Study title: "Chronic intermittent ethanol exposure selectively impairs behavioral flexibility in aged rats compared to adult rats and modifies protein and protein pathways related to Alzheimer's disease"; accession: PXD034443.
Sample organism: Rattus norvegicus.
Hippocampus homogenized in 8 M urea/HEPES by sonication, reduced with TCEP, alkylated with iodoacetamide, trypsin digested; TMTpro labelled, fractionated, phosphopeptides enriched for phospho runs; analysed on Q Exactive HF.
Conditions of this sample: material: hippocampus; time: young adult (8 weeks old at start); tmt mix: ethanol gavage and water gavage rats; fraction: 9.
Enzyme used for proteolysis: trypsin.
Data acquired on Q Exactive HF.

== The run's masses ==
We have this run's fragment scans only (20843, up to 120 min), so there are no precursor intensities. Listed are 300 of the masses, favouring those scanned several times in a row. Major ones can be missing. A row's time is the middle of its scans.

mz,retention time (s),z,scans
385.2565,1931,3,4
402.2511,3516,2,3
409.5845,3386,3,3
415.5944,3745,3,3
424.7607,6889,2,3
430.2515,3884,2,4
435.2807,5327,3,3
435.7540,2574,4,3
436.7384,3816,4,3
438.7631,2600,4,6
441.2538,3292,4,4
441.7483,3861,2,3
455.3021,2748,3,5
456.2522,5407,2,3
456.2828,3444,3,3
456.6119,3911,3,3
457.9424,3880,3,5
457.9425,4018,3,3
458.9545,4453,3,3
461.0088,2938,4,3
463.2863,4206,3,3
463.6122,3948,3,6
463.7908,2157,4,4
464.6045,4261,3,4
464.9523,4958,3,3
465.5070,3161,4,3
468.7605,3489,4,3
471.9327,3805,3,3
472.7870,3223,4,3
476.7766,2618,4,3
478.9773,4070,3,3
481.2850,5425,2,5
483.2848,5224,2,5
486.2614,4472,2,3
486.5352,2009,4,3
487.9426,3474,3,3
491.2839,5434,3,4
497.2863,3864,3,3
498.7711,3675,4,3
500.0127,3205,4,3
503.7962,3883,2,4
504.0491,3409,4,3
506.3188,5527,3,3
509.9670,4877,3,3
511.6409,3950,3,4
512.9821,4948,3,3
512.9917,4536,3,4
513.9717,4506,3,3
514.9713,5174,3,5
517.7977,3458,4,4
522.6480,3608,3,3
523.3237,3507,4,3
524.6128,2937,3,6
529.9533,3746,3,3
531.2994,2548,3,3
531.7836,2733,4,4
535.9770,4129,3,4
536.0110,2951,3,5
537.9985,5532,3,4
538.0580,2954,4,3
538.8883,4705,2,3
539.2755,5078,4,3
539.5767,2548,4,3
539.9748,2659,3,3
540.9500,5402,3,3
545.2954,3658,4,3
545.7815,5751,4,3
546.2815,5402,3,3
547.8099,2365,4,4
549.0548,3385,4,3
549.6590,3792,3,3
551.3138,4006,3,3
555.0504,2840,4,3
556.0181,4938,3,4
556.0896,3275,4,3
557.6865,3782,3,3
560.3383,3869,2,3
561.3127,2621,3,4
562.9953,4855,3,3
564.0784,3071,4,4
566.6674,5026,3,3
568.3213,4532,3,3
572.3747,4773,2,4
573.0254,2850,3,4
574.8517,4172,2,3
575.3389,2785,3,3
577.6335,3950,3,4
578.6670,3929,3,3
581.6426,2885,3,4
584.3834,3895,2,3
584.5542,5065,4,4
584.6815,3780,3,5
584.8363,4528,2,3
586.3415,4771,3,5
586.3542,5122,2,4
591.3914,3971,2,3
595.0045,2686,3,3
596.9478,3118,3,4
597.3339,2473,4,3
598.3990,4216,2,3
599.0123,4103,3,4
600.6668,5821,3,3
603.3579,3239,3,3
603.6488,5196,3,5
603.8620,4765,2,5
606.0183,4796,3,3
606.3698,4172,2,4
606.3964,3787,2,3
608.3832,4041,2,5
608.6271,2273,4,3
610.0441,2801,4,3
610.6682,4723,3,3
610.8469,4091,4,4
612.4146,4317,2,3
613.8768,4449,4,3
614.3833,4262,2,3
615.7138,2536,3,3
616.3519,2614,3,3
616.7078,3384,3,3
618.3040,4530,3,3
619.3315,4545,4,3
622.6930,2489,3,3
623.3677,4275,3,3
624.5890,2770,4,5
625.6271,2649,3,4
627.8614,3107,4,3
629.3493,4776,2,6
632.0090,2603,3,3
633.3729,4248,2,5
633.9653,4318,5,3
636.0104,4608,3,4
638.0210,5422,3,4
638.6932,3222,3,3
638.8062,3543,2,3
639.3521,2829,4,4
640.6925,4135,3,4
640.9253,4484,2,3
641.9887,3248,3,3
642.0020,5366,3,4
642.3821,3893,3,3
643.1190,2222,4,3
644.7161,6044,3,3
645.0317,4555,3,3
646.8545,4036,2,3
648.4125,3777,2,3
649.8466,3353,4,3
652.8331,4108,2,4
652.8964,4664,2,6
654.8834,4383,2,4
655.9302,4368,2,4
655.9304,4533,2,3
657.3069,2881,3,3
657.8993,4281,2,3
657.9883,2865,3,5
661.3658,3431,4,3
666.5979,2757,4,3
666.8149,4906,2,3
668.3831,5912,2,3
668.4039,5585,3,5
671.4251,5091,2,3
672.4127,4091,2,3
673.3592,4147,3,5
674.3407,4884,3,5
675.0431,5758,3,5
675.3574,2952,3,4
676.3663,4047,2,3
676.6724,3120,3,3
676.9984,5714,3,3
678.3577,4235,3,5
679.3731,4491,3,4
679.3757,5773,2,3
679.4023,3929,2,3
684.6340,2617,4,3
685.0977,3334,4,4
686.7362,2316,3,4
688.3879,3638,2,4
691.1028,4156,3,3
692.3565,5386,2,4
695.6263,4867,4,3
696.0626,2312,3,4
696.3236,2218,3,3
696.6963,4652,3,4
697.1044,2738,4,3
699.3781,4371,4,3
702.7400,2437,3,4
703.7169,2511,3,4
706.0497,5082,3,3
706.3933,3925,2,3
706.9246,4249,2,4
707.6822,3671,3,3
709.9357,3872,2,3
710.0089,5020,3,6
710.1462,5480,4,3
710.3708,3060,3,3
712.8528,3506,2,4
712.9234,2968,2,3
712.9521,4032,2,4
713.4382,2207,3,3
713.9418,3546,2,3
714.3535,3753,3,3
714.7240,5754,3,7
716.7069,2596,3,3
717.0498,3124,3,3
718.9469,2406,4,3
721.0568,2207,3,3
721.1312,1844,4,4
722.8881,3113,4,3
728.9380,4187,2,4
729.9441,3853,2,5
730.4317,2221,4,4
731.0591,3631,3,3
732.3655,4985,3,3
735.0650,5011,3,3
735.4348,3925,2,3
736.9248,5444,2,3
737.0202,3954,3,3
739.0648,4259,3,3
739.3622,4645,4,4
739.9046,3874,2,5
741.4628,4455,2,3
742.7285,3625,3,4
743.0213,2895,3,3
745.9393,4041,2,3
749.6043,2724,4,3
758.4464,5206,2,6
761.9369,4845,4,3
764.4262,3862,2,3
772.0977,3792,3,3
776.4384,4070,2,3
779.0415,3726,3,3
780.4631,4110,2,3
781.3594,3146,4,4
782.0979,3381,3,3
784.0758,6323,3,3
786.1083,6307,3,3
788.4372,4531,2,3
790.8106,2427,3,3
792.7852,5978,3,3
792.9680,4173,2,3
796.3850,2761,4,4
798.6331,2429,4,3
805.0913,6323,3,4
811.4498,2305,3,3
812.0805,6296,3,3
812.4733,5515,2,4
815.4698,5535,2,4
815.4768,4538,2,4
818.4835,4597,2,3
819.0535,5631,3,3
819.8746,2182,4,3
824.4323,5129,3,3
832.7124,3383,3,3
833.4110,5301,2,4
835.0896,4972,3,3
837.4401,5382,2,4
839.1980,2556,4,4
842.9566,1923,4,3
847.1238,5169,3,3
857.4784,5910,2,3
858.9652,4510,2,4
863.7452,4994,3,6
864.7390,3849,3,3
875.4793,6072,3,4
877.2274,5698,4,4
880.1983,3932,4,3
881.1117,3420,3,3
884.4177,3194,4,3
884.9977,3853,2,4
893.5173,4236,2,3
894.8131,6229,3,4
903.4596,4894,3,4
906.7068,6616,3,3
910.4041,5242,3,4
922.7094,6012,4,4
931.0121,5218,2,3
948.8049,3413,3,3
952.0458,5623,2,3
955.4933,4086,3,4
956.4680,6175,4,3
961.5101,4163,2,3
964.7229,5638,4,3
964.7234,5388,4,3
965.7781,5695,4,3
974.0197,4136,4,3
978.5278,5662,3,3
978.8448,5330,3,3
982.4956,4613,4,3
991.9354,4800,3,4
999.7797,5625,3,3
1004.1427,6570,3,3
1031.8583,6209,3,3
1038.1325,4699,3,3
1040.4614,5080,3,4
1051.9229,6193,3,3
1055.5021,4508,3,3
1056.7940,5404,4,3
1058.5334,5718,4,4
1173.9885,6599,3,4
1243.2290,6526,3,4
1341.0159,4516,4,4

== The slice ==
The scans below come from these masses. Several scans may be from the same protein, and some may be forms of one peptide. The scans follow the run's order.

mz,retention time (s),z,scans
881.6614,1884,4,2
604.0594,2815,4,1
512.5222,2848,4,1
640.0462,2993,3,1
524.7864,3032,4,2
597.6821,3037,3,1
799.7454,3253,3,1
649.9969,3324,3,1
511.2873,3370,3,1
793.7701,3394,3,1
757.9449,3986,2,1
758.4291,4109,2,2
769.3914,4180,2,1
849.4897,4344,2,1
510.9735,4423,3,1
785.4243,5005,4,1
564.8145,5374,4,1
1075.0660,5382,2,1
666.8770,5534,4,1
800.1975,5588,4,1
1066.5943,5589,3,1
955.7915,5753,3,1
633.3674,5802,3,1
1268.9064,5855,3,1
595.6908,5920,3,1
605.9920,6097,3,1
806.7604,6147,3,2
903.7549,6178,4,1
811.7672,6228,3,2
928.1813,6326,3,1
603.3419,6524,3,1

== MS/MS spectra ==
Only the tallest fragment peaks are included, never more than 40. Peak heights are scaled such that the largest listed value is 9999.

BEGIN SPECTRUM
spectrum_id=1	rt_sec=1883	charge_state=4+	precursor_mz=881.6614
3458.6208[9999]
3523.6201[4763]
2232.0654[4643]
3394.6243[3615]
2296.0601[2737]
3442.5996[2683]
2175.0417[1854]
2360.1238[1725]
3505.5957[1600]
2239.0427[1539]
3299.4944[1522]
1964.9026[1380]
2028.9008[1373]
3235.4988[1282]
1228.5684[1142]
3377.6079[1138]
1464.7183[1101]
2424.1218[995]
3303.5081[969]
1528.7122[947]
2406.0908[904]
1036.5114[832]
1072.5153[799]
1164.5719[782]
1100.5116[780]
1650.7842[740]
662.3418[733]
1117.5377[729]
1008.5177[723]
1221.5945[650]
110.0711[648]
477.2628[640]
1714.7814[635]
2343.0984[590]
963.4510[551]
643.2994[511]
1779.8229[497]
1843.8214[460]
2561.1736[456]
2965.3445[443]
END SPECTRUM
Putative peptide: [+304.2071]-GDQGPM[+15.9949]GHQGPIGQEGEP[+15.9949]GRP[+15.9949]GSP[+15.9949]GLP[+15.9949]GM[+15.9949]P[+15.9949]GR (confidence 0.35)
Protein: Collagen type IV alpha 2 chain (Col4a2, F1M6Q3), if the peptide is right
Interpreted peaks:
110.0711	Imm-H
477.2628	b2
643.2994	b10++
662.3418	b4
963.4510	b7
1036.5114	b8-CH4SO
1072.5153	a8
1100.5116	b8
1164.5719	b9-CH4SO
1221.5945	b10-CH4SO
1228.5684	b9
1464.7183	y15-CH4SO
1528.7122	y15
1650.7842	y17-CH4SO
1714.7814	y17
1779.8229	y18-CH4SO
1843.8214	y18
1964.9026	y20-CH4SO
2028.9008	y20
2175.0417	y22-CH4SO
2232.0654	y23-CH4SO
2239.0427	y22
2296.0601	y23
2360.1238	y24-CH4SO
2406.0908	y24-H2O
2424.1218	y24
2561.1736	y25
3523.6201	precursor

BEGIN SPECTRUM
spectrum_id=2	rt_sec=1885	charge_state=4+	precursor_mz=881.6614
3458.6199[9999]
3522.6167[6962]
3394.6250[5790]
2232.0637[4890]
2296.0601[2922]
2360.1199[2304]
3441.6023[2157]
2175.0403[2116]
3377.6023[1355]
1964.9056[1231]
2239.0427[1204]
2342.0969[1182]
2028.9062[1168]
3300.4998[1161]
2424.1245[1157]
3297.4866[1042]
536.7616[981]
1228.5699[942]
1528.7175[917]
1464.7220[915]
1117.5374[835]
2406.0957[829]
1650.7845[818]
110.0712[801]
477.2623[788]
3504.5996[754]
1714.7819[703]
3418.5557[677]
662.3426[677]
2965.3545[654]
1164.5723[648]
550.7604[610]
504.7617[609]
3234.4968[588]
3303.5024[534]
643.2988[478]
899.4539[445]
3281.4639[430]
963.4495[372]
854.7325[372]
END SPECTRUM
Putative peptide: [+304.2071]-GDQGPM[+15.9949]GHQGPIGQEGEP[+15.9949]GRP[+15.9949]GSP[+15.9949]GLP[+15.9949]GM[+15.9949]P[+15.9949]GR (confidence 0.35)
Protein: Collagen type IV alpha 2 chain (Col4a2, F1M6Q3), if the peptide is right
Interpreted peaks:
110.0712	Imm-H
477.2623	b2
550.7604	b8++
643.2988	b10++
662.3426	b4
899.4539	b7-CH4SO
963.4495	b7
1164.5723	b9-CH4SO
1228.5699	b9
1464.7220	y15-CH4SO
1528.7175	y15
1650.7845	y17-CH4SO
1714.7819	y17
1964.9056	y20-CH4SO
2028.9062	y20
2175.0403	y22-CH4SO
2232.0637	y23-CH4SO
2239.0427	y22
2296.0601	y23
2360.1199	y24-CH4SO
2406.0957	y24-H2O
2424.1245	y24

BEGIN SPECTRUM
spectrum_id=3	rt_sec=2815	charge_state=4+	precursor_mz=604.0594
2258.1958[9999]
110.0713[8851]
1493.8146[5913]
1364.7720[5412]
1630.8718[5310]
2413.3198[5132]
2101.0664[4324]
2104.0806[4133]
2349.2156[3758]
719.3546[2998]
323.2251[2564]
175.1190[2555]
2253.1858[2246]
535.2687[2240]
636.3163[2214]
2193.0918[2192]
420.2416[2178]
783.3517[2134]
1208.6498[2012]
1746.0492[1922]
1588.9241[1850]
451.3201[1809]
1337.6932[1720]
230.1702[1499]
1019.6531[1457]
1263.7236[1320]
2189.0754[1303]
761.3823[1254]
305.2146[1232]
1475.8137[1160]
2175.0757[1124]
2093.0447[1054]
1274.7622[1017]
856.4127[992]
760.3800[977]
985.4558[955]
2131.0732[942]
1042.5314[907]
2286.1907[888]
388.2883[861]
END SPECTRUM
Putative peptide: [+304.2071]-DDTM[+15.9949]HETEDVK[+304.2071]EAIR (confidence 0.99)
Protein: Cytochrome b-c1 complex subunit 7 (Uqcrb, K3W4V0)
Interpreted peaks:
110.0713	Imm-H
175.1190	y1
305.2146	intact tag
420.2416	b1
535.2687	b2
636.3163	b3
719.3546	b4-CH4SO
783.3517	b4
856.4127	b5-CH4SO
985.4558	b6-CH4SO
1019.6531	y6
1263.7236	y8
1364.7720	y9
1475.8137	y10-H2O
1493.8146	y10
1630.8718	y11

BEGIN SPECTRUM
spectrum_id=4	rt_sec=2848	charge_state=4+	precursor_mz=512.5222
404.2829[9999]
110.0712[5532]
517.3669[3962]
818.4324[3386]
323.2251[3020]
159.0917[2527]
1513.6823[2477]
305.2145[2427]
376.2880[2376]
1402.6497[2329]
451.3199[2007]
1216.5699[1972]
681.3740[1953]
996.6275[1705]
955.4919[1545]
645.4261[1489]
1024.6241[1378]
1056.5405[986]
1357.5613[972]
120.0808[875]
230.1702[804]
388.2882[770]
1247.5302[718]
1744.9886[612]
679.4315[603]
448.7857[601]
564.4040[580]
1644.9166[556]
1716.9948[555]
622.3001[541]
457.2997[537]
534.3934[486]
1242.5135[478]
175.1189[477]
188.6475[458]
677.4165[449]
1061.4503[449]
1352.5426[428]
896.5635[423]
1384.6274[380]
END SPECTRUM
Putative peptide: [+304.2071]-VIQWC[+57.0215]THHK[+304.2071]DD (confidence 0.99)
Protein: S-phase kinase-associated protein 1 (Skp1, Q6PEC4)
Interpreted peaks:
110.0712	Imm-H
159.0917	Imm-W
305.2145	intact tag
376.2880	a1
404.2829	b1
517.3669	b2
645.4261	b3
681.3740	y3
818.4324	y4
955.4919	y5
1056.5405	y6
1216.5699	y7
1384.6274	y8-H2O
1402.6497	y8
1513.6823	y9-NH3

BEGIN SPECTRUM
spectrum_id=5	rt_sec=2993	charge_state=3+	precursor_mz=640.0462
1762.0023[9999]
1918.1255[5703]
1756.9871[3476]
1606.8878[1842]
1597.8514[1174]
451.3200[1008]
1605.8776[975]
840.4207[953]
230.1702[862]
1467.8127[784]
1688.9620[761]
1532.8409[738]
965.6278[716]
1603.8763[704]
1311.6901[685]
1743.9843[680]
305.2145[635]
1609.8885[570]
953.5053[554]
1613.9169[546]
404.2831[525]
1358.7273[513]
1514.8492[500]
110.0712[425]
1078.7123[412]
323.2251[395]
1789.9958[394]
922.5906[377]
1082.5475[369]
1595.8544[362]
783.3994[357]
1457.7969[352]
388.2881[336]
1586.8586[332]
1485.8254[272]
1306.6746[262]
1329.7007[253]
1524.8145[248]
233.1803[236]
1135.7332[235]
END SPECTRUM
Putative peptide: [+304.2071]-VK[+304.2071]ELGGC[+57.0215]DK[+304.2071] (confidence 0.99)
Protein: Adenylate kinase 5 (Ak5, A0A8I6GL77)
Interpreted peaks:
305.2145	intact tag
404.2831	b1
451.3200	y1
783.3994	y4
840.4207	y5
953.5053	y6
965.6278	b3
1078.7123	b4
1082.5475	y7
1135.7332	b5
1467.8127	b8
1514.8492	y8
1918.1255	precursor

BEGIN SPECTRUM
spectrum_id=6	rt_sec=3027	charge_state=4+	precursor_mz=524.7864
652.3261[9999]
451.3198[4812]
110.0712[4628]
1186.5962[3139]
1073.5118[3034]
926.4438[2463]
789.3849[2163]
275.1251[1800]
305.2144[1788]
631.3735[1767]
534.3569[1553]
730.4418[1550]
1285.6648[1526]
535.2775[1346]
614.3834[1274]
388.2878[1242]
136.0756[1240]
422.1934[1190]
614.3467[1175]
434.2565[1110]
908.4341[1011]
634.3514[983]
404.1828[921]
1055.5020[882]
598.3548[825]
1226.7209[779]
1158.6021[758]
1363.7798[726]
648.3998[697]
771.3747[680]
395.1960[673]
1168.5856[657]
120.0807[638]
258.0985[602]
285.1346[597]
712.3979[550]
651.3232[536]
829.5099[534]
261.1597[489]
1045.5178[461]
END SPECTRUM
Putative peptide: [+304.2071]-EW[+31.9898]HHFLVVNM[+15.9949]K[+304.2071] (confidence 0.90)
Protein: Phosphatidylethanolamine-binding protein 1 (Pebp1, P31044)
Interpreted peaks:
110.0712	Imm-H
120.0807	Imm-F
261.1597	int. FL
275.1251	int. HH
285.1346	int. HF
305.2144	intact tag
395.1960	b3++
422.1934	int. HHF
434.2565	b1
451.3198	y1
534.3569	y2-CH4SO
535.2775	int. HHFL
598.3548	y2
648.3998	y3-CH4SO
652.3261	b2
712.3979	y3
771.3747	b3-H2O
789.3849	b3
908.4341	b4-H2O
926.4438	b4
1045.5178	a5
1055.5020	b5-H2O
1073.5118	b5
1158.6021	a6
1168.5856	b6-H2O
1186.5962	b6
1285.6648	b7

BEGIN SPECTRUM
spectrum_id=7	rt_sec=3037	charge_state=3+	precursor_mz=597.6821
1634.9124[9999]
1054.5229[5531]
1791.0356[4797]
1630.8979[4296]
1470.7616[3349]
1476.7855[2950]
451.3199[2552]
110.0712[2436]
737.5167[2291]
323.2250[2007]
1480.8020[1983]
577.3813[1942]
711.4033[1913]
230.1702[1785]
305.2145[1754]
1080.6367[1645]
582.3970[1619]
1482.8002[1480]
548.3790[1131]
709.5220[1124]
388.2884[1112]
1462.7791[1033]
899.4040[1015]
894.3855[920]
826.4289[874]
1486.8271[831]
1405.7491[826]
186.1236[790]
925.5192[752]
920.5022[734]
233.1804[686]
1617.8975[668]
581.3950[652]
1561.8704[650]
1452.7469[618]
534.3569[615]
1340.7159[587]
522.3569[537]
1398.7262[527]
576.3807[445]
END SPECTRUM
Putative peptide: [+304.2071]-K[+304.2071]PMDMEK[+304.2071] (confidence 0.98)
Protein: Protein polybromo-1 (rCG_42310, A6KG07)
Interpreted peaks:
305.2145	intact tag
451.3199	y1
709.5220	a1
711.4033	y3
737.5167	b1
826.4289	y4
1054.5229	y6
1080.6367	b4
1340.7159	b6
1791.0356	precursor

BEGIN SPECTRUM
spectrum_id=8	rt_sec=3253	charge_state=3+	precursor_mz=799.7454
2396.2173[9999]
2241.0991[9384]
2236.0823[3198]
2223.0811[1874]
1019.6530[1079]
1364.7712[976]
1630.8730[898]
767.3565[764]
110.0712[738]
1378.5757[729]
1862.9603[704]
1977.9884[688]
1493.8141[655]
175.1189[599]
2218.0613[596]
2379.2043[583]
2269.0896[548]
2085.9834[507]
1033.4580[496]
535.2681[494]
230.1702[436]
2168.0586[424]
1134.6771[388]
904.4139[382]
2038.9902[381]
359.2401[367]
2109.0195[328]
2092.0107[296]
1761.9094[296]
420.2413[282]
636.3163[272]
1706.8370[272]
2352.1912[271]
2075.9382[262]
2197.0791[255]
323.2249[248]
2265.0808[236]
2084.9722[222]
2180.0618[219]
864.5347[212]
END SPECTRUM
Compared with scan 3, this peptide measures about 15.99 Da lighter. The peaks in common include that scan's b1, b2, b3, y1, y6, y9, y10 and y11. Shifted by that mass: that scan's b4 to 767.3565.
Putative peptide: [+304.2071]-DDTMHETEDVK[+304.2071]EAIR (confidence 0.99)
Protein: Cytochrome b-c1 complex subunit 7 (Uqcrb, K3W4V0)
Interpreted peaks:
110.0712	Imm-H
175.1189	y1
359.2401	y3
420.2413	b1
535.2681	b2
636.3163	b3
767.3565	b4
904.4139	b5
1019.6530	y6
1033.4580	b6
1134.6771	y7
1364.7712	y9
1378.5757	b9
1493.8141	y10
1630.8730	y11
1761.9094	y12
1862.9603	y13
1977.9884	y14
2038.9902	b12
2092.0107	b13-H2O

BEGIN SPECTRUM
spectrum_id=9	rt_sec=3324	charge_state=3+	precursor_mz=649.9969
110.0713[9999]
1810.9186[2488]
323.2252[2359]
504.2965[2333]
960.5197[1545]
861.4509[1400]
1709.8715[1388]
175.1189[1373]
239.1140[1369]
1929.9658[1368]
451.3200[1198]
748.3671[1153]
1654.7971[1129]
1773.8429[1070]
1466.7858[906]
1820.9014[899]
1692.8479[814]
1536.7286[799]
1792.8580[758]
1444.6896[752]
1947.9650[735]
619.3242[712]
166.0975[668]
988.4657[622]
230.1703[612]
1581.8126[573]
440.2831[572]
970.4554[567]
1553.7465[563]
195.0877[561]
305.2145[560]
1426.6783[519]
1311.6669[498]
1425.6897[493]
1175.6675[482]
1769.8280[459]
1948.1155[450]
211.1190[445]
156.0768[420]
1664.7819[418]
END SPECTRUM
Putative peptide: [+304.2071]-HTQDSDVIEDVMVR (confidence 0.90)
Protein: Endonuclease domain containing 1 (Endod1, D3ZIP8)
Interpreted peaks:
110.0713	Imm-H
175.1189	y1
305.2145	intact tag
504.2965	y4
619.3242	y5
748.3671	y6
861.4509	y7
960.5197	y8
970.4554	b6-H2O
988.4657	b6
1426.6783	b10-H2O
1444.6896	b10

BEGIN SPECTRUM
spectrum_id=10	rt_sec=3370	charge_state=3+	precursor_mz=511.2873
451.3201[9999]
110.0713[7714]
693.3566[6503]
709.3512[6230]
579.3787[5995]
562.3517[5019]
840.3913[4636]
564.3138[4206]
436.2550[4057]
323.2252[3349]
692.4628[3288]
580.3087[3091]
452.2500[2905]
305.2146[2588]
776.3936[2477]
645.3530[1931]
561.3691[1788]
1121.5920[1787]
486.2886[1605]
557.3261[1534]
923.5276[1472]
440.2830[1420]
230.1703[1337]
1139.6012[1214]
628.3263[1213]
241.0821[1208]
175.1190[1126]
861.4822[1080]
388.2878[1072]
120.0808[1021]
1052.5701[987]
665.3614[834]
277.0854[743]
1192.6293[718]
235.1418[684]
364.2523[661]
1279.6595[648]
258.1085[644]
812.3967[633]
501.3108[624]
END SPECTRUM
Putative peptide: [+304.2071]-MQEM[+15.9949]LQK[+304.2071] (confidence 0.70); alternatively [+304.2071]-M[+15.9949]QEMLQK[+304.2071] (confidence 0.30)
Same sequence; the site is what is uncertain.
Protein: Septin-5 (Septin5, Q9JJM9)
Interpreted peaks (best match):
258.1085	int. QE
277.0854	int. EM[+15.9949]
305.2146	intact tag
436.2550	b1
451.3201	y1
561.3691	y2-H2O
562.3517	y2-NH3
564.3138	b2
579.3787	y2
665.3614	a3
692.4628	y3
693.3566	b3
776.3936	b4-CH4SO
812.3967	a4
840.3913	b4

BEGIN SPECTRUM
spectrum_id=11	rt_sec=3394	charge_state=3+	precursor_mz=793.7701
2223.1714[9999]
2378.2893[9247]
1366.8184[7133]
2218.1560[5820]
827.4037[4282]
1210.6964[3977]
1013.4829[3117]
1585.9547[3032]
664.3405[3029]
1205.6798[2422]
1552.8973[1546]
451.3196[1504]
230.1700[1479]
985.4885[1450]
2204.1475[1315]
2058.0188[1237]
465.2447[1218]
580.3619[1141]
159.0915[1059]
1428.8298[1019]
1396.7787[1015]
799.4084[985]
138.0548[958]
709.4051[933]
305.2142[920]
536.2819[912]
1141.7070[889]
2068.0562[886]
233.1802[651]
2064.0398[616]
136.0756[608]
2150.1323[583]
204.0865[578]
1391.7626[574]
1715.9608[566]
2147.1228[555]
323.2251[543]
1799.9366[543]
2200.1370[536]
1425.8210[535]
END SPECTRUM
Putative peptide: [+304.2071]-C[+57.0215]AQYWPQK[+304.2071]EEK[+304.2071] (confidence 0.99)
Protein: Tyrosine-protein phosphatase non-receptor type 1 (Ptpn1, P20417)
Interpreted peaks:
136.0756	Imm-Y
159.0915	Imm-W
305.2142	intact tag
451.3196	y1
465.2447	b1
536.2819	b2
580.3619	y2
664.3405	b3
709.4051	y3
799.4084	a4
827.4037	b4
985.4885	a5
1013.4829	b5
1141.7070	y4
1366.8184	y6
1552.8973	y7
1715.9608	y8
1799.9366	b9

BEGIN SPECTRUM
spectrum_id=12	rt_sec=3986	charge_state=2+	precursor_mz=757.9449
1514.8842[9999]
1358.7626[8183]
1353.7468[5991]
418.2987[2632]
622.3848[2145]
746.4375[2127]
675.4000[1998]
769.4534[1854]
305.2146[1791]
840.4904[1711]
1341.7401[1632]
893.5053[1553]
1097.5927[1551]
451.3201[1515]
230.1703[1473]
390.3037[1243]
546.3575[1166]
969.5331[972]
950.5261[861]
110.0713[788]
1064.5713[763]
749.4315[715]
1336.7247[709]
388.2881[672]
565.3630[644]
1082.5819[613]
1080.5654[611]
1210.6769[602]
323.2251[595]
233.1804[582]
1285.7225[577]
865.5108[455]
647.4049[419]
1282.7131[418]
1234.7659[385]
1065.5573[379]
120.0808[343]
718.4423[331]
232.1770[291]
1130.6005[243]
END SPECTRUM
Putative peptide: [+304.2071]-IQEAFGNK[+304.2071] (confidence 0.99)
Protein: Phosphatidylinositol-specific phospholipase C, X domain containing 2 (Plcxd2, A0ABK0LE24)
Interpreted peaks:
120.0808	Imm-F
305.2146	intact tag
390.3037	a1
418.2987	b1
451.3201	y1
546.3575	b2
565.3630	y2
622.3848	y3
647.4049	a3
675.4000	b3
718.4423	a4
746.4375	b4
749.4315	precursor-NH3++
769.4534	y4
840.4904	y5
865.5108	a5
893.5053	b5
950.5261	b6
969.5331	y6
1064.5713	b7
1080.5654	y7-NH3
1097.5927	y7
1514.8842	precursor

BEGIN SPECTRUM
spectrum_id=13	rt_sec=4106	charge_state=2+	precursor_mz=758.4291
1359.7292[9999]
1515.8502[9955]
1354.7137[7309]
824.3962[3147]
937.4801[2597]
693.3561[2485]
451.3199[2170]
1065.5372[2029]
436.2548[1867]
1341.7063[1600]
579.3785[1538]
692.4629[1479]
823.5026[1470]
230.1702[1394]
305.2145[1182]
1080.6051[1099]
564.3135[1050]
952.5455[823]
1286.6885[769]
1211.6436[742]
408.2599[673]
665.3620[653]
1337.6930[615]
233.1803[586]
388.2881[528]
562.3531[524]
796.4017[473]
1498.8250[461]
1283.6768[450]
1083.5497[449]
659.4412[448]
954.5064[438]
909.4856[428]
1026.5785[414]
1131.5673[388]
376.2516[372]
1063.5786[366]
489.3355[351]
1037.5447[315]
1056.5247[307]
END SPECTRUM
Putative peptide: [+304.2071]-MQEMLQK[+304.2071] (confidence 0.99)
Protein: Septin-5 (Septin5, Q9JJM9)
Interpreted peaks:
305.2145	intact tag
408.2599	a1
436.2548	b1
451.3199	y1
562.3531	y2-NH3
564.3135	b2
579.3785	y2
665.3620	a3
692.4629	y3
693.3561	b3
796.4017	a4
823.5026	y4
824.3962	b4
909.4856	a5
937.4801	b5
952.5455	y5
1037.5447	a6
1063.5786	y6-NH3
1065.5372	b6
1080.6051	y6
1515.8502	precursor

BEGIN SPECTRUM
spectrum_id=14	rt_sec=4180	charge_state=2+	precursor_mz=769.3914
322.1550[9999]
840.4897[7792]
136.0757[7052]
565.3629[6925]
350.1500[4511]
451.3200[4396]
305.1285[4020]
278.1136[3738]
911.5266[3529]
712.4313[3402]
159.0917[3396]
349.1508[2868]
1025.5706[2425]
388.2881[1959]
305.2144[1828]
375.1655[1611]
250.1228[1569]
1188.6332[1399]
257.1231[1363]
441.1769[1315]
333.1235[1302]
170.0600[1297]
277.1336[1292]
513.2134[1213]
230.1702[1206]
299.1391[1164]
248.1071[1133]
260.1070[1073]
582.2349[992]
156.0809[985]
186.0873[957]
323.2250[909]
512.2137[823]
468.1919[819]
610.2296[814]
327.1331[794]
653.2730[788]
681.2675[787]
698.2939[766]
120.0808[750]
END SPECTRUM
Putative peptide: WYYNAAGFNK[+304.2071] (confidence 0.99)
Protein: Cytochrome b-c1 complex subunit 7 (Uqcrb, K3W4V0)
Interpreted peaks:
120.0808	Imm-F
136.0757	Imm-Y
159.0917	Imm-W
186.0873	int. NA
257.1231	int. NAA
278.1136	int. YN
299.1391	int. YY-CO
305.2144	intact tag
322.1550	a2
327.1331	int. YY
349.1508	int. YNA
350.1500	b2
441.1769	int. YYN
451.3200	y1
512.2137	int. YYNA
513.2134	b3
565.3629	y2
610.2296	b4-NH3
681.2675	b5-NH3
698.2939	b5
712.4313	y3
840.4897	y5
911.5266	y6
1025.5706	y7
1188.6332	y8

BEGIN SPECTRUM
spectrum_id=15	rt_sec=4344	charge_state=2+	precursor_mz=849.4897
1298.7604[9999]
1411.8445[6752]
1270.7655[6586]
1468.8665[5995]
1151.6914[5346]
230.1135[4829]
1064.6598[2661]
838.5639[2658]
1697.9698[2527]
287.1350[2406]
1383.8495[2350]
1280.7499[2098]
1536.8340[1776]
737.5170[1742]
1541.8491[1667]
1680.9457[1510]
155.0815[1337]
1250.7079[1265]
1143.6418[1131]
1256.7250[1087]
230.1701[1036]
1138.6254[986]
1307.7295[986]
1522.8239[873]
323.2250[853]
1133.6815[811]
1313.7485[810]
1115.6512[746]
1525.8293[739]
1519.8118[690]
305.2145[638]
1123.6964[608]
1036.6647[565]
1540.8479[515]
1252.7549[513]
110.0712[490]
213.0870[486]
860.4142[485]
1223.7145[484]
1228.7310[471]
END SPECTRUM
Putative peptide: [+304.2071]-K[+304.2071]TPESFLGPN (confidence 0.99)
Protein: Epsin-1 (Epn1, O88339) (or a close relative)
Interpreted peaks:
155.0815	int. GP
213.0870	y2-NH3
230.1135	y2
287.1350	y3
305.2145	intact tag
737.5170	b1
838.5639	b2
860.4142	y8
1036.6647	a4
1064.6598	b4
1123.6964	a5
1133.6815	b5-H2O
1151.6914	b5
1270.7655	a6
1280.7499	b6-H2O
1298.7604	b6
1383.8495	a7
1411.8445	b7
1468.8665	b8
1697.9698	precursor

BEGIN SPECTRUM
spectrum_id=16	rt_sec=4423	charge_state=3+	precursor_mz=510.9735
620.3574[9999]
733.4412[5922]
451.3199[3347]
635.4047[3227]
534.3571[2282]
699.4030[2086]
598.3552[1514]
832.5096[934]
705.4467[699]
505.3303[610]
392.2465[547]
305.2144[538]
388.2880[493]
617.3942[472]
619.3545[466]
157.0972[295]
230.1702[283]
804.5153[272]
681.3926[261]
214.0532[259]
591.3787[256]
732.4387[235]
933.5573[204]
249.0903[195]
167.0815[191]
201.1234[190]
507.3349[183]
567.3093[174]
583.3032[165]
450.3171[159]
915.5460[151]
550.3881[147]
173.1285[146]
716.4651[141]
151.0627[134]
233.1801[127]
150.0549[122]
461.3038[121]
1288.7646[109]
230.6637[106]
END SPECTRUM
Putative peptide: [+304.2071]-SLDLVTM[+15.9949]K[+304.2071] (confidence 0.99)
Protein: Septin-8 (Septin8, B0BNF1) (or a close relative)
Interpreted peaks:
173.1285	int. VT-CO
201.1234	int. VT
249.0903	int. TM[+15.9949]
305.2144	intact tag
392.2465	b1
451.3199	y1
505.3303	b2
534.3571	y2-CH4SO
598.3552	y2
620.3574	b3
635.4047	y3-CH4SO
681.3926	y3-H2O
699.4030	y3
705.4467	a4
733.4412	b4
804.5153	a5
832.5096	b5
915.5460	b6-H2O
933.5573	b6

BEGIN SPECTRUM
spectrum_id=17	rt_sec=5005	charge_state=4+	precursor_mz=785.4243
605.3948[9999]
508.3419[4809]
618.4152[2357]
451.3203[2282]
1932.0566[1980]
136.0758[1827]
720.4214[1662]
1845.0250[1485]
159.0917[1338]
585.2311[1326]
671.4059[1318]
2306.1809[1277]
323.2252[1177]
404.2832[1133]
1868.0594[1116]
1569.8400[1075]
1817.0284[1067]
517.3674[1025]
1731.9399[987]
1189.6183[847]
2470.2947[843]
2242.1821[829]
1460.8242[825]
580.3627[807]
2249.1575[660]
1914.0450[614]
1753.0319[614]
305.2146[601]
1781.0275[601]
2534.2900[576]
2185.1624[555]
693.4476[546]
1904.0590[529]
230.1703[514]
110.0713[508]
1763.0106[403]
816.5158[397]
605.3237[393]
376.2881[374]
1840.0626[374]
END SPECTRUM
Putative peptide: [+304.2071]-VLTPTQVM[+15.9949]NRPSSISW[+15.9949]DGLDPGK[+304.2071] (confidence 0.70)
Protein: Phosphatidylethanolamine-binding protein 1 (Pebp1, P31044), if the peptide is right
Interpreted peaks:
159.0917	Imm-W
305.2146	intact tag
376.2881	a1
404.2832	b1
451.3203	y1
508.3419	y2
517.3674	b2
605.3948	y3
618.4152	b3
720.4214	y4
816.5158	b5
1189.6183	y8-H2O
1460.8242	b10
1569.8400	precursor++
1731.9399	b13
1781.0275	b14-CH4SO
1817.0284	a14
1845.0250	b14
1868.0594	b15-CH4SO
1904.0590	a15
1914.0450	b15-H2O
1932.0566	b15
2185.1624	b17-CH4SO
2242.1821	b18-CH4SO
2249.1575	b17
2306.1809	b18
2470.2947	b20-CH4SO
2534.2900	b20

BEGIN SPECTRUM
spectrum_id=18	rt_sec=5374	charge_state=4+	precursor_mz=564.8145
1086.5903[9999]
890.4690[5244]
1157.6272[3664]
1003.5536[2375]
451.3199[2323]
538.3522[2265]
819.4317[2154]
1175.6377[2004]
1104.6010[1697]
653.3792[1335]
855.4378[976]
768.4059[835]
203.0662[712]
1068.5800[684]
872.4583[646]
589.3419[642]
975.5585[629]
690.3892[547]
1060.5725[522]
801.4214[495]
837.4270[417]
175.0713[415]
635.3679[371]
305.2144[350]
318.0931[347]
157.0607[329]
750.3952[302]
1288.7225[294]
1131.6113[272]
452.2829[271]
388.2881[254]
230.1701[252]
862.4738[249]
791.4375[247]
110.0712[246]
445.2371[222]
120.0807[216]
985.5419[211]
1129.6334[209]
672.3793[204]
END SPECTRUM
Putative peptide: [+304.2071]-FHTEALTALLSDDSK[+304.2071] (confidence 0.99)
Protein: Eukaryotic peptide chain release factor subunit 1 (Etf1, Q5U2Q7)
Interpreted peaks:
110.0712	Imm-H
120.0807	Imm-F
175.0713	int. SD-CO
203.0662	int. SD
305.2144	intact tag
318.0931	int. SDD
451.3199	y1
452.2829	b1
538.3522	y2
589.3419	b2
635.3679	y3-H2O
653.3792	y3
672.3793	b3-H2O
690.3892	b3
750.3952	y4-H2O
768.4059	y4
791.4375	a4
801.4214	b4-H2O
819.4317	b4
837.4270	y5-H2O
855.4378	y5
862.4738	a5
872.4583	b5-H2O
890.4690	b5
975.5585	a6
985.5419	b6-H2O
1003.5536	b6
1086.5903	b7-H2O
1104.6010	b7
1157.6272	b8-H2O
1175.6377	b8
1288.7225	b9

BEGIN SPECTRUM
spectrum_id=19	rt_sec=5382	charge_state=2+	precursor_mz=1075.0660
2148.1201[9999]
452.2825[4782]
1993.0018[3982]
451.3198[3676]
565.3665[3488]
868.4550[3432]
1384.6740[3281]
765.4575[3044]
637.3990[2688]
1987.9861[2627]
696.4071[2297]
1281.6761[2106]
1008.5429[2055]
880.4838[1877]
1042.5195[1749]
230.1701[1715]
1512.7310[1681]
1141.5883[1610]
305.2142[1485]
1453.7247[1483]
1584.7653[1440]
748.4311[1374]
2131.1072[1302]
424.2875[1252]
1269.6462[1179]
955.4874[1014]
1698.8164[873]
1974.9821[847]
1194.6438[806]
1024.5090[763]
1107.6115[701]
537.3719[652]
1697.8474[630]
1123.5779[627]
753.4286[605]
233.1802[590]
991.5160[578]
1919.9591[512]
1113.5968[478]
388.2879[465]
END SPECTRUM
Putative peptide: [+304.2071]-FIMGDSSVQDQWK[+304.2071] (confidence 0.99)
Protein: Tyrosine-protein phosphatase non-receptor type 1 (Ptpn1, P20417)
Interpreted peaks:
305.2142	intact tag
424.2875	a1
451.3198	y1
452.2825	b1
537.3719	a2
565.3665	b2
637.3990	y2
696.4071	b3
748.4311	y3-NH3
753.4286	b4
765.4575	y3
868.4550	b5
880.4838	y4
955.4874	b6
991.5160	y5-NH3
1008.5429	y5
1024.5090	b7-H2O
1042.5195	b7
1107.6115	y6
1113.5968	a8
1123.5779	b8-H2O
1141.5883	b8
1194.6438	y7
1269.6462	b9
1281.6761	y8
1384.6740	b10
1453.7247	y10
1512.7310	b11
1584.7653	y11
1697.8474	y12
1698.8164	b12

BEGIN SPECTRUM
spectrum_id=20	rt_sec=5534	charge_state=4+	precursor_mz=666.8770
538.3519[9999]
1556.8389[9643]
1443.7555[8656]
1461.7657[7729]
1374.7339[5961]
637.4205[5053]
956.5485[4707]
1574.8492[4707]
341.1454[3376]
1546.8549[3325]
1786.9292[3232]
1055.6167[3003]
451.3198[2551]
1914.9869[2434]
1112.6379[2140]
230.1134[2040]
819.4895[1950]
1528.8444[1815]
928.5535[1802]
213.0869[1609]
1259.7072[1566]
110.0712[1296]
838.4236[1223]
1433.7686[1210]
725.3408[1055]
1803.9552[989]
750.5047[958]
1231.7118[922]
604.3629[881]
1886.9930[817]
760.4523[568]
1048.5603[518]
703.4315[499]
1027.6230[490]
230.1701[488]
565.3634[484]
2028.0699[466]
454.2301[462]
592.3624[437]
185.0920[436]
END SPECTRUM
Putative peptide: [+304.2071]-SLSLGGHVGFDSLPDQLVSK[+304.2071] (confidence 0.99)
Protein: Septin-8 (Septin8, B0BNF1)
Interpreted peaks:
110.0712	Imm-H
185.0920	int. PD-CO
213.0869	int. PD
341.1454	int. PDQ
451.3198	y1
454.2301	int. LPDQ
538.3519	y2
592.3624	b3
637.4205	y3
750.5047	y4
819.4895	b6
928.5535	a7
956.5485	b7
1027.6230	a8
1055.6167	b8
1112.6379	b9
1231.7118	a10
1259.7072	b10
1374.7339	b11
1433.7686	a12
1443.7555	b12-H2O
1461.7657	b12
1546.8549	a13
1556.8389	b13-H2O
1574.8492	b13
1786.9292	b15
1886.9930	a16
1914.9869	b16
2028.0699	b17

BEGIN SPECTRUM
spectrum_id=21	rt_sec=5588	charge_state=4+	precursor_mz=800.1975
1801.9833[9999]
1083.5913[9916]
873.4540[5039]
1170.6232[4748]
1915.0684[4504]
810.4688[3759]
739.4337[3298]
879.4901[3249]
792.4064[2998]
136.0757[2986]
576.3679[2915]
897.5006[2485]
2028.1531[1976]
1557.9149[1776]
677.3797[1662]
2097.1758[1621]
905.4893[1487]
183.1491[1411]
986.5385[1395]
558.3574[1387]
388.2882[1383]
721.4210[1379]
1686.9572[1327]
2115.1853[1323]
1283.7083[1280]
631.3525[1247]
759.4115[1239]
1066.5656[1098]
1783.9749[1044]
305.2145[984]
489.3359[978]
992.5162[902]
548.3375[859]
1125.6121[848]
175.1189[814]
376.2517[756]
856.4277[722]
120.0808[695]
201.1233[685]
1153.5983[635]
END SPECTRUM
Putative peptide: [+304.2071]-ALSYASLDK[+304.2071]EDLLSPINQNTLQR (confidence 0.99)
Protein: RPTOR independent companion of MTOR, complex 2 (Rictor, A0A8I5ZNG4)
Interpreted peaks:
136.0757	Imm-Y
175.1189	y1
201.1233	int. LS
305.2145	intact tag
376.2517	b1
489.3359	b2
548.3375	int. DK[+304.2071]
558.3574	b3-H2O
576.3679	b3
631.3525	y5
677.3797	int. DK[+304.2071]E
721.4210	b4-H2O
739.4337	b4
759.4115	y6
792.4064	int. DK[+304.2071]ED
810.4688	b5
856.4277	y7-NH3
873.4540	y7
879.4901	b6-H2O
897.5006	b6
986.5385	y8
1066.5656	y9-NH3
1083.5913	y9
1125.6121	b8
1153.5983	y10-NH3
1170.6232	y10
1283.7083	y11
1557.9149	b9
1686.9572	b10
1783.9749	b11-H2O
1801.9833	b11
1915.0684	b12
2028.1531	b13
2097.1758	b14-H2O
2115.1853	b14

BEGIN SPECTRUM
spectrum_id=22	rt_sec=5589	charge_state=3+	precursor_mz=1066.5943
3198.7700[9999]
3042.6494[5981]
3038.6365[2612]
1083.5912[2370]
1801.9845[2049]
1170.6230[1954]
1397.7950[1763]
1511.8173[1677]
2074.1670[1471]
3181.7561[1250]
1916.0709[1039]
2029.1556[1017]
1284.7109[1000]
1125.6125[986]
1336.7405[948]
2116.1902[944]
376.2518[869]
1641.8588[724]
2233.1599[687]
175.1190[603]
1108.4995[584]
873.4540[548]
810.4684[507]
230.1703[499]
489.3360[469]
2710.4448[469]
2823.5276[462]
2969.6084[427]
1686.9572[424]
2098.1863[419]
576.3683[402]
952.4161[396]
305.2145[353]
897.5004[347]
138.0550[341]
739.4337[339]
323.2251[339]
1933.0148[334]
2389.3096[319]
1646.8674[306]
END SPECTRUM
Same neutral mass as scan 21, at another charge and at about the same time. The peaks in common include that scan's b6, b8, b10, b11, y1, y7, y9 and y10.
Putative peptide: [+304.2071]-ALSYASLDK[+304.2071]EDLLSPINQNTLQR (confidence 0.99)
Protein: RPTOR independent companion of MTOR, complex 2 (Rictor, A0A8I5ZNG4)
Interpreted peaks:
175.1190	y1
305.2145	intact tag
376.2518	b1
489.3360	b2
576.3683	b3
739.4337	b4
810.4684	b5
873.4540	y7
897.5004	b6
1083.5912	y9
1125.6125	b8
1170.6230	y10
1511.8173	y13
1686.9572	b10
1801.9845	b11

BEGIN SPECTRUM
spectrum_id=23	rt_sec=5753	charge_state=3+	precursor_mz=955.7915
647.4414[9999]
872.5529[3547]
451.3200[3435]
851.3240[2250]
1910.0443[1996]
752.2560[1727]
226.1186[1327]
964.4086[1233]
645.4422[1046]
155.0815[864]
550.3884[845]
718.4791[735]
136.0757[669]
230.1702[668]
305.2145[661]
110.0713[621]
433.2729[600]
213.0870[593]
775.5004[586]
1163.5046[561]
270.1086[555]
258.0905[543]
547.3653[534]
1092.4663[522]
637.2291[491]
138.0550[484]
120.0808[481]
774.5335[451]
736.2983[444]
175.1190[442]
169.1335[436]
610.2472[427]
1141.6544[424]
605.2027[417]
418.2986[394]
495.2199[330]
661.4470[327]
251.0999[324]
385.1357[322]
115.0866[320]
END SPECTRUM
Putative peptide: DPC[+57.0215]SYEVLQASDIMDGPDPGAPVK[+304.2071] (confidence 0.99)
Protein: Phosphatase and actin regulator 1 (Phactr1, P62024)
Interpreted peaks:
136.0757	Imm-Y
155.0815	int. GP
213.0870	b2
226.1186	int. PGA
258.0905	int. PC[+57.0215]
270.1086	int. DGP
305.2145	intact tag
385.1357	int. DGPD
451.3200	y1
550.3884	y2
605.2027	b5-H2O
637.2291	int. PC[+57.0215]SYE
647.4414	y3
718.4791	y4
736.2983	int. PC[+57.0215]SYEV
752.2560	b6
775.5004	y5
851.3240	b7
872.5529	y6
964.4086	b8
1092.4663	b9
1141.6544	y9
1163.5046	b10

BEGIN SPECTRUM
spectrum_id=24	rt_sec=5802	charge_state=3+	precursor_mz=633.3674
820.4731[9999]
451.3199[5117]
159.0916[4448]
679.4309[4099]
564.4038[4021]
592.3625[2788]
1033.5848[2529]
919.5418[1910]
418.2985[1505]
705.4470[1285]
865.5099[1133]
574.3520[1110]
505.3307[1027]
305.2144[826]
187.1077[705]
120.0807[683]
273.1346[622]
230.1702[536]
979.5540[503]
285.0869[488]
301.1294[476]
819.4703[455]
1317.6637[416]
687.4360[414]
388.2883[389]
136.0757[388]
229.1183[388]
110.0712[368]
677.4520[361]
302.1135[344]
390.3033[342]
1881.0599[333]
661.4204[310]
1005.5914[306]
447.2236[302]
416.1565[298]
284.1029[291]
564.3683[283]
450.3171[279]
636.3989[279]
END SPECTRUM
Putative peptide: [+304.2071]-LSSIDVNWDLK[+304.2071] (confidence 0.99)
Protein: F-box protein 42 (Fbxo42, D4AE47)
Interpreted peaks:
159.0916	Imm-W
229.1183	int. ID
273.1346	int. NW-CO
301.1294	int. NW
302.1135	int. WD
305.2144	intact tag
390.3033	a1
416.1565	int. NWD
418.2985	b1
451.3199	y1
505.3307	b2
564.3683	a3
564.4038	y2
574.3520	b3-H2O
592.3625	b3
661.4204	y3-H2O
677.4520	a4
679.4309	y3
687.4360	b4-H2O
705.4470	b4
820.4731	b5
865.5099	y4
919.5418	b6
979.5540	y5
1005.5914	a7
1033.5848	b7
1317.6637	b9-NH3

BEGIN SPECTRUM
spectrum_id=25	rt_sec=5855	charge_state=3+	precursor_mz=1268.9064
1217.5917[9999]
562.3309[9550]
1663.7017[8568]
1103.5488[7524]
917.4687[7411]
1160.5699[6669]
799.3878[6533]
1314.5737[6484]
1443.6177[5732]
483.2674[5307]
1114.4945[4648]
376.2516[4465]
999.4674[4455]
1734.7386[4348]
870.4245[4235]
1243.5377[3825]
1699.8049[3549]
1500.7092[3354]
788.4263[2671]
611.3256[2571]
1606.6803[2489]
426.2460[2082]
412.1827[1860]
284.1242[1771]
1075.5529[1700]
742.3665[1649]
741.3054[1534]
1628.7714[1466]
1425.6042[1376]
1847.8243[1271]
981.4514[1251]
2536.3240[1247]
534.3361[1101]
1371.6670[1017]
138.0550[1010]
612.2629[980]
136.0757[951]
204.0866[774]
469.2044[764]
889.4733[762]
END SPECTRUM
Putative peptide: [+304.2071]-AWPEEWGGPGEQAEELAGYEAEDEAGMQGPGPR (confidence 0.99)
Protein: Junctophilin-4 (Jph4, Q69FB3)
Interpreted peaks:
136.0757	Imm-Y
284.1242	int. PGE
376.2516	b1
412.1827	int. PGEQ
426.2460	y4
483.2674	y5
534.3361	a2
562.3309	b2
611.3256	y6
612.2629	int. PGEQAE
742.3665	y7
788.4263	b4
799.3878	y8
870.4245	y9
889.4733	a5
917.4687	b5
981.4514	y10-H2O
999.4674	y10
1075.5529	a6
1103.5488	b6
1114.4945	y11
1160.5699	b7
1217.5917	b8
1243.5377	y12
1314.5737	y13
1371.6670	b10
1425.6042	y14-H2O
1443.6177	y14
1500.7092	b11
1606.6803	y15
1628.7714	b12
1663.7017	y16
1699.8049	b13
1734.7386	y17
1847.8243	y18

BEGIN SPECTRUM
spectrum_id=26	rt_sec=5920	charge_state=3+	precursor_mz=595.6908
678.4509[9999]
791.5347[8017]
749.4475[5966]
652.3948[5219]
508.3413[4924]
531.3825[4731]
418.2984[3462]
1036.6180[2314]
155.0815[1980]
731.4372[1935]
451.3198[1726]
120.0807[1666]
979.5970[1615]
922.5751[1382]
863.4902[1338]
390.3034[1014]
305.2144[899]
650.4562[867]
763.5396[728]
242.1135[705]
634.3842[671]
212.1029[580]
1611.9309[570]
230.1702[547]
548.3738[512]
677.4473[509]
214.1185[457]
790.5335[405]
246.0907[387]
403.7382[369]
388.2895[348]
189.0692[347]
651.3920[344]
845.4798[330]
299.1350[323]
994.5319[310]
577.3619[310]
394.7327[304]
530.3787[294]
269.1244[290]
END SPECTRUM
Putative peptide: [+304.2071]-IIFLMGGPGSGK[+304.2071] (confidence 0.99)
Protein: Adenylate kinase 5 (Ak5, A0A8I6GL77)
Interpreted peaks:
120.0807	Imm-F
155.0815	int. GP
189.0692	int. MG
212.1029	int. GGP
242.1135	int. PGS
246.0907	int. MGG
269.1244	int. GGPG
299.1350	int. GPGS
305.2144	intact tag
390.3034	a1
394.7327	y6-H2O++
403.7382	y6++
418.2984	b1
451.3198	y1
508.3413	y2
531.3825	b2
577.3619	y3-H2O
634.3842	y4-H2O
650.4562	a3
652.3948	y4
678.4509	b3
731.4372	y5-H2O
749.4475	y5
763.5396	a4
791.5347	b4
845.4798	y7-H2O
863.4902	y7
922.5751	b5
979.5970	b6
994.5319	y8
1036.6180	b7

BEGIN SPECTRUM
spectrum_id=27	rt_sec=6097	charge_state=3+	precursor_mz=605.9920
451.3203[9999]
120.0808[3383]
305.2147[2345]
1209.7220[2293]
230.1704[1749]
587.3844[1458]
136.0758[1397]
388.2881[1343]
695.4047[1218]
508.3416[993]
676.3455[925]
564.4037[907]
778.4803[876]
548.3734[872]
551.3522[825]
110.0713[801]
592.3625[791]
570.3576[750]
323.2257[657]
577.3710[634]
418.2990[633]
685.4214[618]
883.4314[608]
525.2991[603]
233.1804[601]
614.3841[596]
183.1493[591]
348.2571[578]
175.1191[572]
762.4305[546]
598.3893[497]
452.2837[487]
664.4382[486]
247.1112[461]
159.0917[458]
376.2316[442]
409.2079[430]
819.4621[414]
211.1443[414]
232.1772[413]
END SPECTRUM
Putative peptide: [+304.2071]-SSIPLMGFEFEVR (confidence 0.70)
Protein: WD repeat and FYVE domain containing 2 (Wdfy2, D4A0J0), if the peptide is right
Interpreted peaks:
120.0808	Imm-F
175.1191	y1
305.2147	intact tag
592.3625	b3
883.4314	y7

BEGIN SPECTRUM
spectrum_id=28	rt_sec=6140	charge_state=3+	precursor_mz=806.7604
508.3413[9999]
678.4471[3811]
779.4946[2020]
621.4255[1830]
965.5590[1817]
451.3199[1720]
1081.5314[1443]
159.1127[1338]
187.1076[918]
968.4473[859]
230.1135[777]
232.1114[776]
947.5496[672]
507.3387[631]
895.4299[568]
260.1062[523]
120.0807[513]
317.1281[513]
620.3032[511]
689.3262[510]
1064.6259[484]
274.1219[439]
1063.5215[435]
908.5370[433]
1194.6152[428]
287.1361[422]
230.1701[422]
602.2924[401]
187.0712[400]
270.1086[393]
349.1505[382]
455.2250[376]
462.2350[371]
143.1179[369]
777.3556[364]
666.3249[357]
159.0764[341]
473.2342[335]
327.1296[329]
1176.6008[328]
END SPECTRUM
Putative peptide: SVTQGFSFNILC[+57.0215]VGETGIGK[+304.2071] (confidence 0.99)
Protein: Septin-8 (Septin8, B0BNF1)
Interpreted peaks:
120.0807	Imm-F
159.0764	int. TG
159.1127	a2
187.0712	int. GE
187.1076	b2
230.1135	int. TQ
232.1114	int. C[+57.0215]V-CO
260.1062	int. C[+57.0215]V
274.1219	int. LC[+57.0215]
287.1361	int. TQG
317.1281	int. C[+57.0215]VG
349.1505	int. SFN
451.3199	y1
455.2250	b5-H2O
462.2350	int. SFNI
473.2342	b5
508.3413	y2
602.2924	b6-H2O
620.3032	b6
621.4255	y3
678.4471	y4
689.3262	b7-H2O
779.4946	y5
908.5370	y6
947.5496	y7-H2O
965.5590	y7
968.4473	b9
1063.5215	b10-H2O
1064.6259	y8
1081.5314	b10
1176.6008	b11-H2O
1194.6152	b11

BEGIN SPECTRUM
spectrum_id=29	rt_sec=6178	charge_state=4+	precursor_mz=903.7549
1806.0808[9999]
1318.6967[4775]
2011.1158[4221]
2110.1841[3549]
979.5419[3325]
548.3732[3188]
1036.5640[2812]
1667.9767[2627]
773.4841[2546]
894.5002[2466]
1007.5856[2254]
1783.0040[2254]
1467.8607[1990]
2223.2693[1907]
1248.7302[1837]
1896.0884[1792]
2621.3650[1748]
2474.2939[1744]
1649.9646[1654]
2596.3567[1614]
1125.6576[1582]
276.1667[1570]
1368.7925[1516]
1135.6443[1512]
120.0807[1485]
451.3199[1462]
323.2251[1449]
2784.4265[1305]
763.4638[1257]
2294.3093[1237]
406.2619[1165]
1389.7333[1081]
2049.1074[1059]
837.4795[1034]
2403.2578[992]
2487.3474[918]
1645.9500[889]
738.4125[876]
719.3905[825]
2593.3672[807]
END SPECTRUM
Putative peptide: [+304.2071]-TPESFLGPNAALVDLDSLVSRPGPTPPGAK[+304.2071] (confidence 0.99)
Protein: Epsin-1 (Epn1, O88339)
Interpreted peaks:
120.0807	Imm-F
406.2619	b1
451.3199	y1
719.3905	b4
773.4841	y5
979.5419	b6
1036.5640	b7
1125.6576	y9
1318.6967	b10
1368.7925	y11
1389.7333	b11
1467.8607	y12
1649.9646	y14-H2O
1667.9767	y14
1783.0040	y15
1896.0884	y16
2011.1158	y17
2110.1841	y18
2223.2693	y19
2294.3093	y20
2487.3474	b21

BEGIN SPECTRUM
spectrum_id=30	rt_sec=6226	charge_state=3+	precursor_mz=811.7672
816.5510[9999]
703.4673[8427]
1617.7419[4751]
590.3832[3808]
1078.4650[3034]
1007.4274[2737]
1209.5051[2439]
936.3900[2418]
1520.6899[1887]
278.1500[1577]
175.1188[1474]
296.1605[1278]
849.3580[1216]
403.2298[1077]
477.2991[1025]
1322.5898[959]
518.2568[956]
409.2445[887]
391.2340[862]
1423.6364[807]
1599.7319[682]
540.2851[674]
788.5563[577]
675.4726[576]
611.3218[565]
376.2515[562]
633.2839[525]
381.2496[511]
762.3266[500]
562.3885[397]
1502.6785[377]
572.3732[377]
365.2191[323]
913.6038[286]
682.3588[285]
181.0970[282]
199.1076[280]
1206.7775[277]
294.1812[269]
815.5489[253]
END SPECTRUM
Putative peptide: [+304.2071]-ATLLLPPTLMAASSEDDIDR (confidence 0.99)
Protein: Phosphatase and actin regulator 1 (Phactr1, P62024)
Interpreted peaks:
175.1188	y1
181.0970	int. PT-H2O
199.1076	int. PT
278.1500	int. PPT-H2O
296.1605	int. PPT
376.2515	b1
403.2298	y3
409.2445	int. LPPT
477.2991	b2
518.2568	y4
540.2851	int. PPTLM
562.3885	a3
572.3732	b3-H2O
590.3832	b3
611.3218	int. PPTLMA
633.2839	y5
675.4726	a4
703.4673	b4
762.3266	y6
788.5563	a5
816.5510	b5
849.3580	y7
913.6038	b6
936.3900	y8
1007.4274	y9
1078.4650	y10
1206.7775	b9-H2O
1209.5051	y11
1322.5898	y12
1423.6364	y13
1502.6785	y14-H2O
1520.6899	y14
1599.7319	y15-H2O
1617.7419	y15

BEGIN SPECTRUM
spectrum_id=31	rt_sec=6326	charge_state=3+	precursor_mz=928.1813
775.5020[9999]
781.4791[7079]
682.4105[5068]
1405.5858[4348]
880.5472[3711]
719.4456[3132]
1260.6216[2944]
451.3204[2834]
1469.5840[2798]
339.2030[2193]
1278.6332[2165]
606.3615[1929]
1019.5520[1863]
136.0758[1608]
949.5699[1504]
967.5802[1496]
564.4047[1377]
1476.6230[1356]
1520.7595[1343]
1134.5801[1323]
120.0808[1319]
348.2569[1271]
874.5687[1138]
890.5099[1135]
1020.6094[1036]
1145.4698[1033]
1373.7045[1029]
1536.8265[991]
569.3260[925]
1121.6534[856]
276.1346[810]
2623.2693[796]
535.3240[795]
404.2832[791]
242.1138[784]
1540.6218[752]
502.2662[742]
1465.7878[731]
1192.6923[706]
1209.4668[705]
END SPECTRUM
Putative peptide: [+304.2071]-VMALGNEDGSIEIFQVPNLK[+304.2071] (confidence 0.99)
Protein: Gem-associated protein 5 (Gemin5, D3ZGD0)
Interpreted peaks:
120.0808	Imm-F
276.1346	int. FQ
404.2832	b1
451.3204	y1
535.3240	b2
564.4047	y2
606.3615	b3
719.4456	b4
775.5020	y4
874.5687	y5
890.5099	b6
1019.5520	b7
1134.5801	b8
1260.6216	b10-H2O
1278.6332	b10
1373.7045	b11-H2O
1520.7595	b12

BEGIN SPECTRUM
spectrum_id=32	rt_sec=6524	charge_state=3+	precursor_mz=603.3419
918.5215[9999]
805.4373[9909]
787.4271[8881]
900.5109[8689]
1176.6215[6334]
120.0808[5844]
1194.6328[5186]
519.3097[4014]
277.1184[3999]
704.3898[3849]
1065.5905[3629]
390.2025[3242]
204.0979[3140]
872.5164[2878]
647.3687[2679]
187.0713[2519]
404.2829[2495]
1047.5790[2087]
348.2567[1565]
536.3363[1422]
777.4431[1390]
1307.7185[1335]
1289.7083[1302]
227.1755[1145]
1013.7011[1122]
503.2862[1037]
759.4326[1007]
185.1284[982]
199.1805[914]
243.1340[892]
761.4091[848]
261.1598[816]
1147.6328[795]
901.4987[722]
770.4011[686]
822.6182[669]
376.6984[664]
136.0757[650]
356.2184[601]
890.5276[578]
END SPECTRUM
Putative peptide: [+304.2071]-VDQGTLFELILAAN (confidence 0.99)
Protein: S-phase kinase-associated protein 1 (Skp1, Q6PEC4)
Interpreted peaks:
120.0808	Imm-F
185.1284	int. LA
187.0713	y2-NH3
199.1805	int. LI-CO
204.0979	y2
227.1755	int. LI
243.1340	int. EL
261.1598	int. LF
277.1184	int. FE
356.2184	int. ELI
390.2025	int. LFE
404.2829	b1
503.2862	int. LFEL
519.3097	b2
647.3687	b3
704.3898	b4
777.4431	a5
787.4271	b5-H2O
805.4373	b5
890.5276	a6
900.5109	b6-H2O
901.4987	b6-NH3
918.5215	b6
1047.5790	b7-H2O
1065.5905	b7
1176.6215	b8-H2O
1194.6328	b8
1289.7083	y12
1307.7185	b9

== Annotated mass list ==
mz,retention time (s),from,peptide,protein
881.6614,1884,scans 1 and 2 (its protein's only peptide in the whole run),[+304.2071]-GDQGPM[+15.9949]GHQGPIGQEGEP[+15.9949]GRP[+15.9949]GSP[+15.9949]GLP[+15.9949]GM[+15.9949]P[+15.9949]GR (only a guess),"Col4a2, if the peptide is right (rests on one peptide)"
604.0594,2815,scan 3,[+304.2071]-DDTM[+15.9949]HETEDVK[+304.2071]EAIR,Uqcrb
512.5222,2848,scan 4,[+304.2071]-VIQWC[+57.0215]THHK[+304.2071]DD,Skp1
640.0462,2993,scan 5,[+304.2071]-VK[+304.2071]ELGGC[+57.0215]DK[+304.2071],Ak5
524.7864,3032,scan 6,[+304.2071]-EW[+31.9898]HHFLVVNM[+15.9949]K[+304.2071],Pebp1
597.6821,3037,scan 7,[+304.2071]-K[+304.2071]PMDMEK[+304.2071],Protein polybromo-1 (A6KG07)
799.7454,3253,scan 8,[+304.2071]-DDTMHETEDVK[+304.2071]EAIR,Uqcrb
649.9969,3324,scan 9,[+304.2071]-HTQDSDVIEDVMVR,Endod1
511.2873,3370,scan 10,[+304.2071]-MQEM[+15.9949]LQK[+304.2071] (site uncertain),Septin5
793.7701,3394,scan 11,[+304.2071]-C[+57.0215]AQYWPQK[+304.2071]EEK[+304.2071],Ptpn1
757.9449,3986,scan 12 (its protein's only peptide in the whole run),[+304.2071]-IQEAFGNK[+304.2071],Plcxd2 (rests on one peptide)
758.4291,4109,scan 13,[+304.2071]-MQEMLQK[+304.2071],Septin5
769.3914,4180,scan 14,WYYNAAGFNK[+304.2071],Uqcrb
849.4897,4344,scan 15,[+304.2071]-K[+304.2071]TPESFLGPN,Epn1 (or a close relative)
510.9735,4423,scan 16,[+304.2071]-SLDLVTM[+15.9949]K[+304.2071],Septin8 (or a close relative)
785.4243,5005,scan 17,[+304.2071]-VLTPTQVM[+15.9949]NRPSSISW[+15.9949]DGLDPGK[+304.2071] (uncertain),"Pebp1, if the peptide is right"
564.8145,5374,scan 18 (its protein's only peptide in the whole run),[+304.2071]-FHTEALTALLSDDSK[+304.2071],Etf1 (rests on one peptide)
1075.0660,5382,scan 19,[+304.2071]-FIMGDSSVQDQWK[+304.2071],Ptpn1
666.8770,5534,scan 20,[+304.2071]-SLSLGGHVGFDSLPDQLVSK[+304.2071],Septin8
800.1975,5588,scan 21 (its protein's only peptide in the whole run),[+304.2071]-ALSYASLDK[+304.2071]EDLLSPINQNTLQR,Rictor (rests on one peptide)
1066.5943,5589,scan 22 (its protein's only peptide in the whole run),[+304.2071]-ALSYASLDK[+304.2071]EDLLSPINQNTLQR,Rictor (rests on one peptide)
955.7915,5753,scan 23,DPC[+57.0215]SYEVLQASDIMDGPDPGAPVK[+304.2071],Phactr1
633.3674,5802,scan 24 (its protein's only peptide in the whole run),[+304.2071]-LSSIDVNWDLK[+304.2071],Fbxo42 (rests on one peptide)
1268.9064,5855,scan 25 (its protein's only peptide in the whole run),[+304.2071]-AWPEEWGGPGEQAEELAGYEAEDEAGMQGPGPR,Jph4 (rests on one peptide)
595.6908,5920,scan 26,[+304.2071]-IIFLMGGPGSGK[+304.2071],Ak5
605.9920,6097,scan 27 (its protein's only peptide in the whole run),[+304.2071]-SSIPLMGFEFEVR (uncertain),"Wdfy2, if the peptide is right (rests on one peptide)"
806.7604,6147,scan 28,SVTQGFSFNILC[+57.0215]VGETGIGK[+304.2071],Septin8
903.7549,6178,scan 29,[+304.2071]-TPESFLGPNAALVDLDSLVSRPGPTPPGAK[+304.2071],Epn1
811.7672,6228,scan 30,[+304.2071]-ATLLLPPTLMAASSEDDIDR,Phactr1
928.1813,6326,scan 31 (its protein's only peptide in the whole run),[+304.2071]-VMALGNEDGSIEIFQVPNLK[+304.2071],Gemin5 (rests on one peptide)
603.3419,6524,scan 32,[+304.2071]-VDQGTLFELILAAN,Skp1

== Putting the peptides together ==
- Scans 3, 8 and 14: 2 peptides of Cytochrome b-c1 complex subunit 7 (Uqcrb, K3W4V0). These scans cover residues 20-29 and 35-49 of its 111 residues.
- Scans 4 and 32: 2 peptides of S-phase kinase-associated protein 1 (Skp1, Q6PEC4). These scans cover residues 58-68 and 95-108 of its 163 residues.
- Scans 5 and 26: 2 peptides of Adenylate kinase 5 (Ak5, A0A8I6GL77). These scans cover residues 101-109 and 434-445 of its 618 residues.
- Scans 11 and 19: 2 peptides of Tyrosine-protein phosphatase non-receptor type 1 (Ptpn1, P20417). These scans cover residues 121-131 and 280-292 of its 432 residues.
- Scans 15 and 29: 2 peptides of Epsin-1 (Epn1, O88339). These scans cover residues 468-498 of its 575 residues. 1 of the peptides could also come from a close relative.
- Scans 16, 20 and 28: 3 peptides of Septin-8 (Septin8, B0BNF1). These scans cover residues 18-57 and 166-173 of its 442 residues. 1 of the peptides could also come from a close relative.
- Scans 23 and 30: 2 peptides of Phosphatase and actin regulator 1 (Phactr1, P62024). These scans cover residues 38-57 and 205-228 of its 580 residues.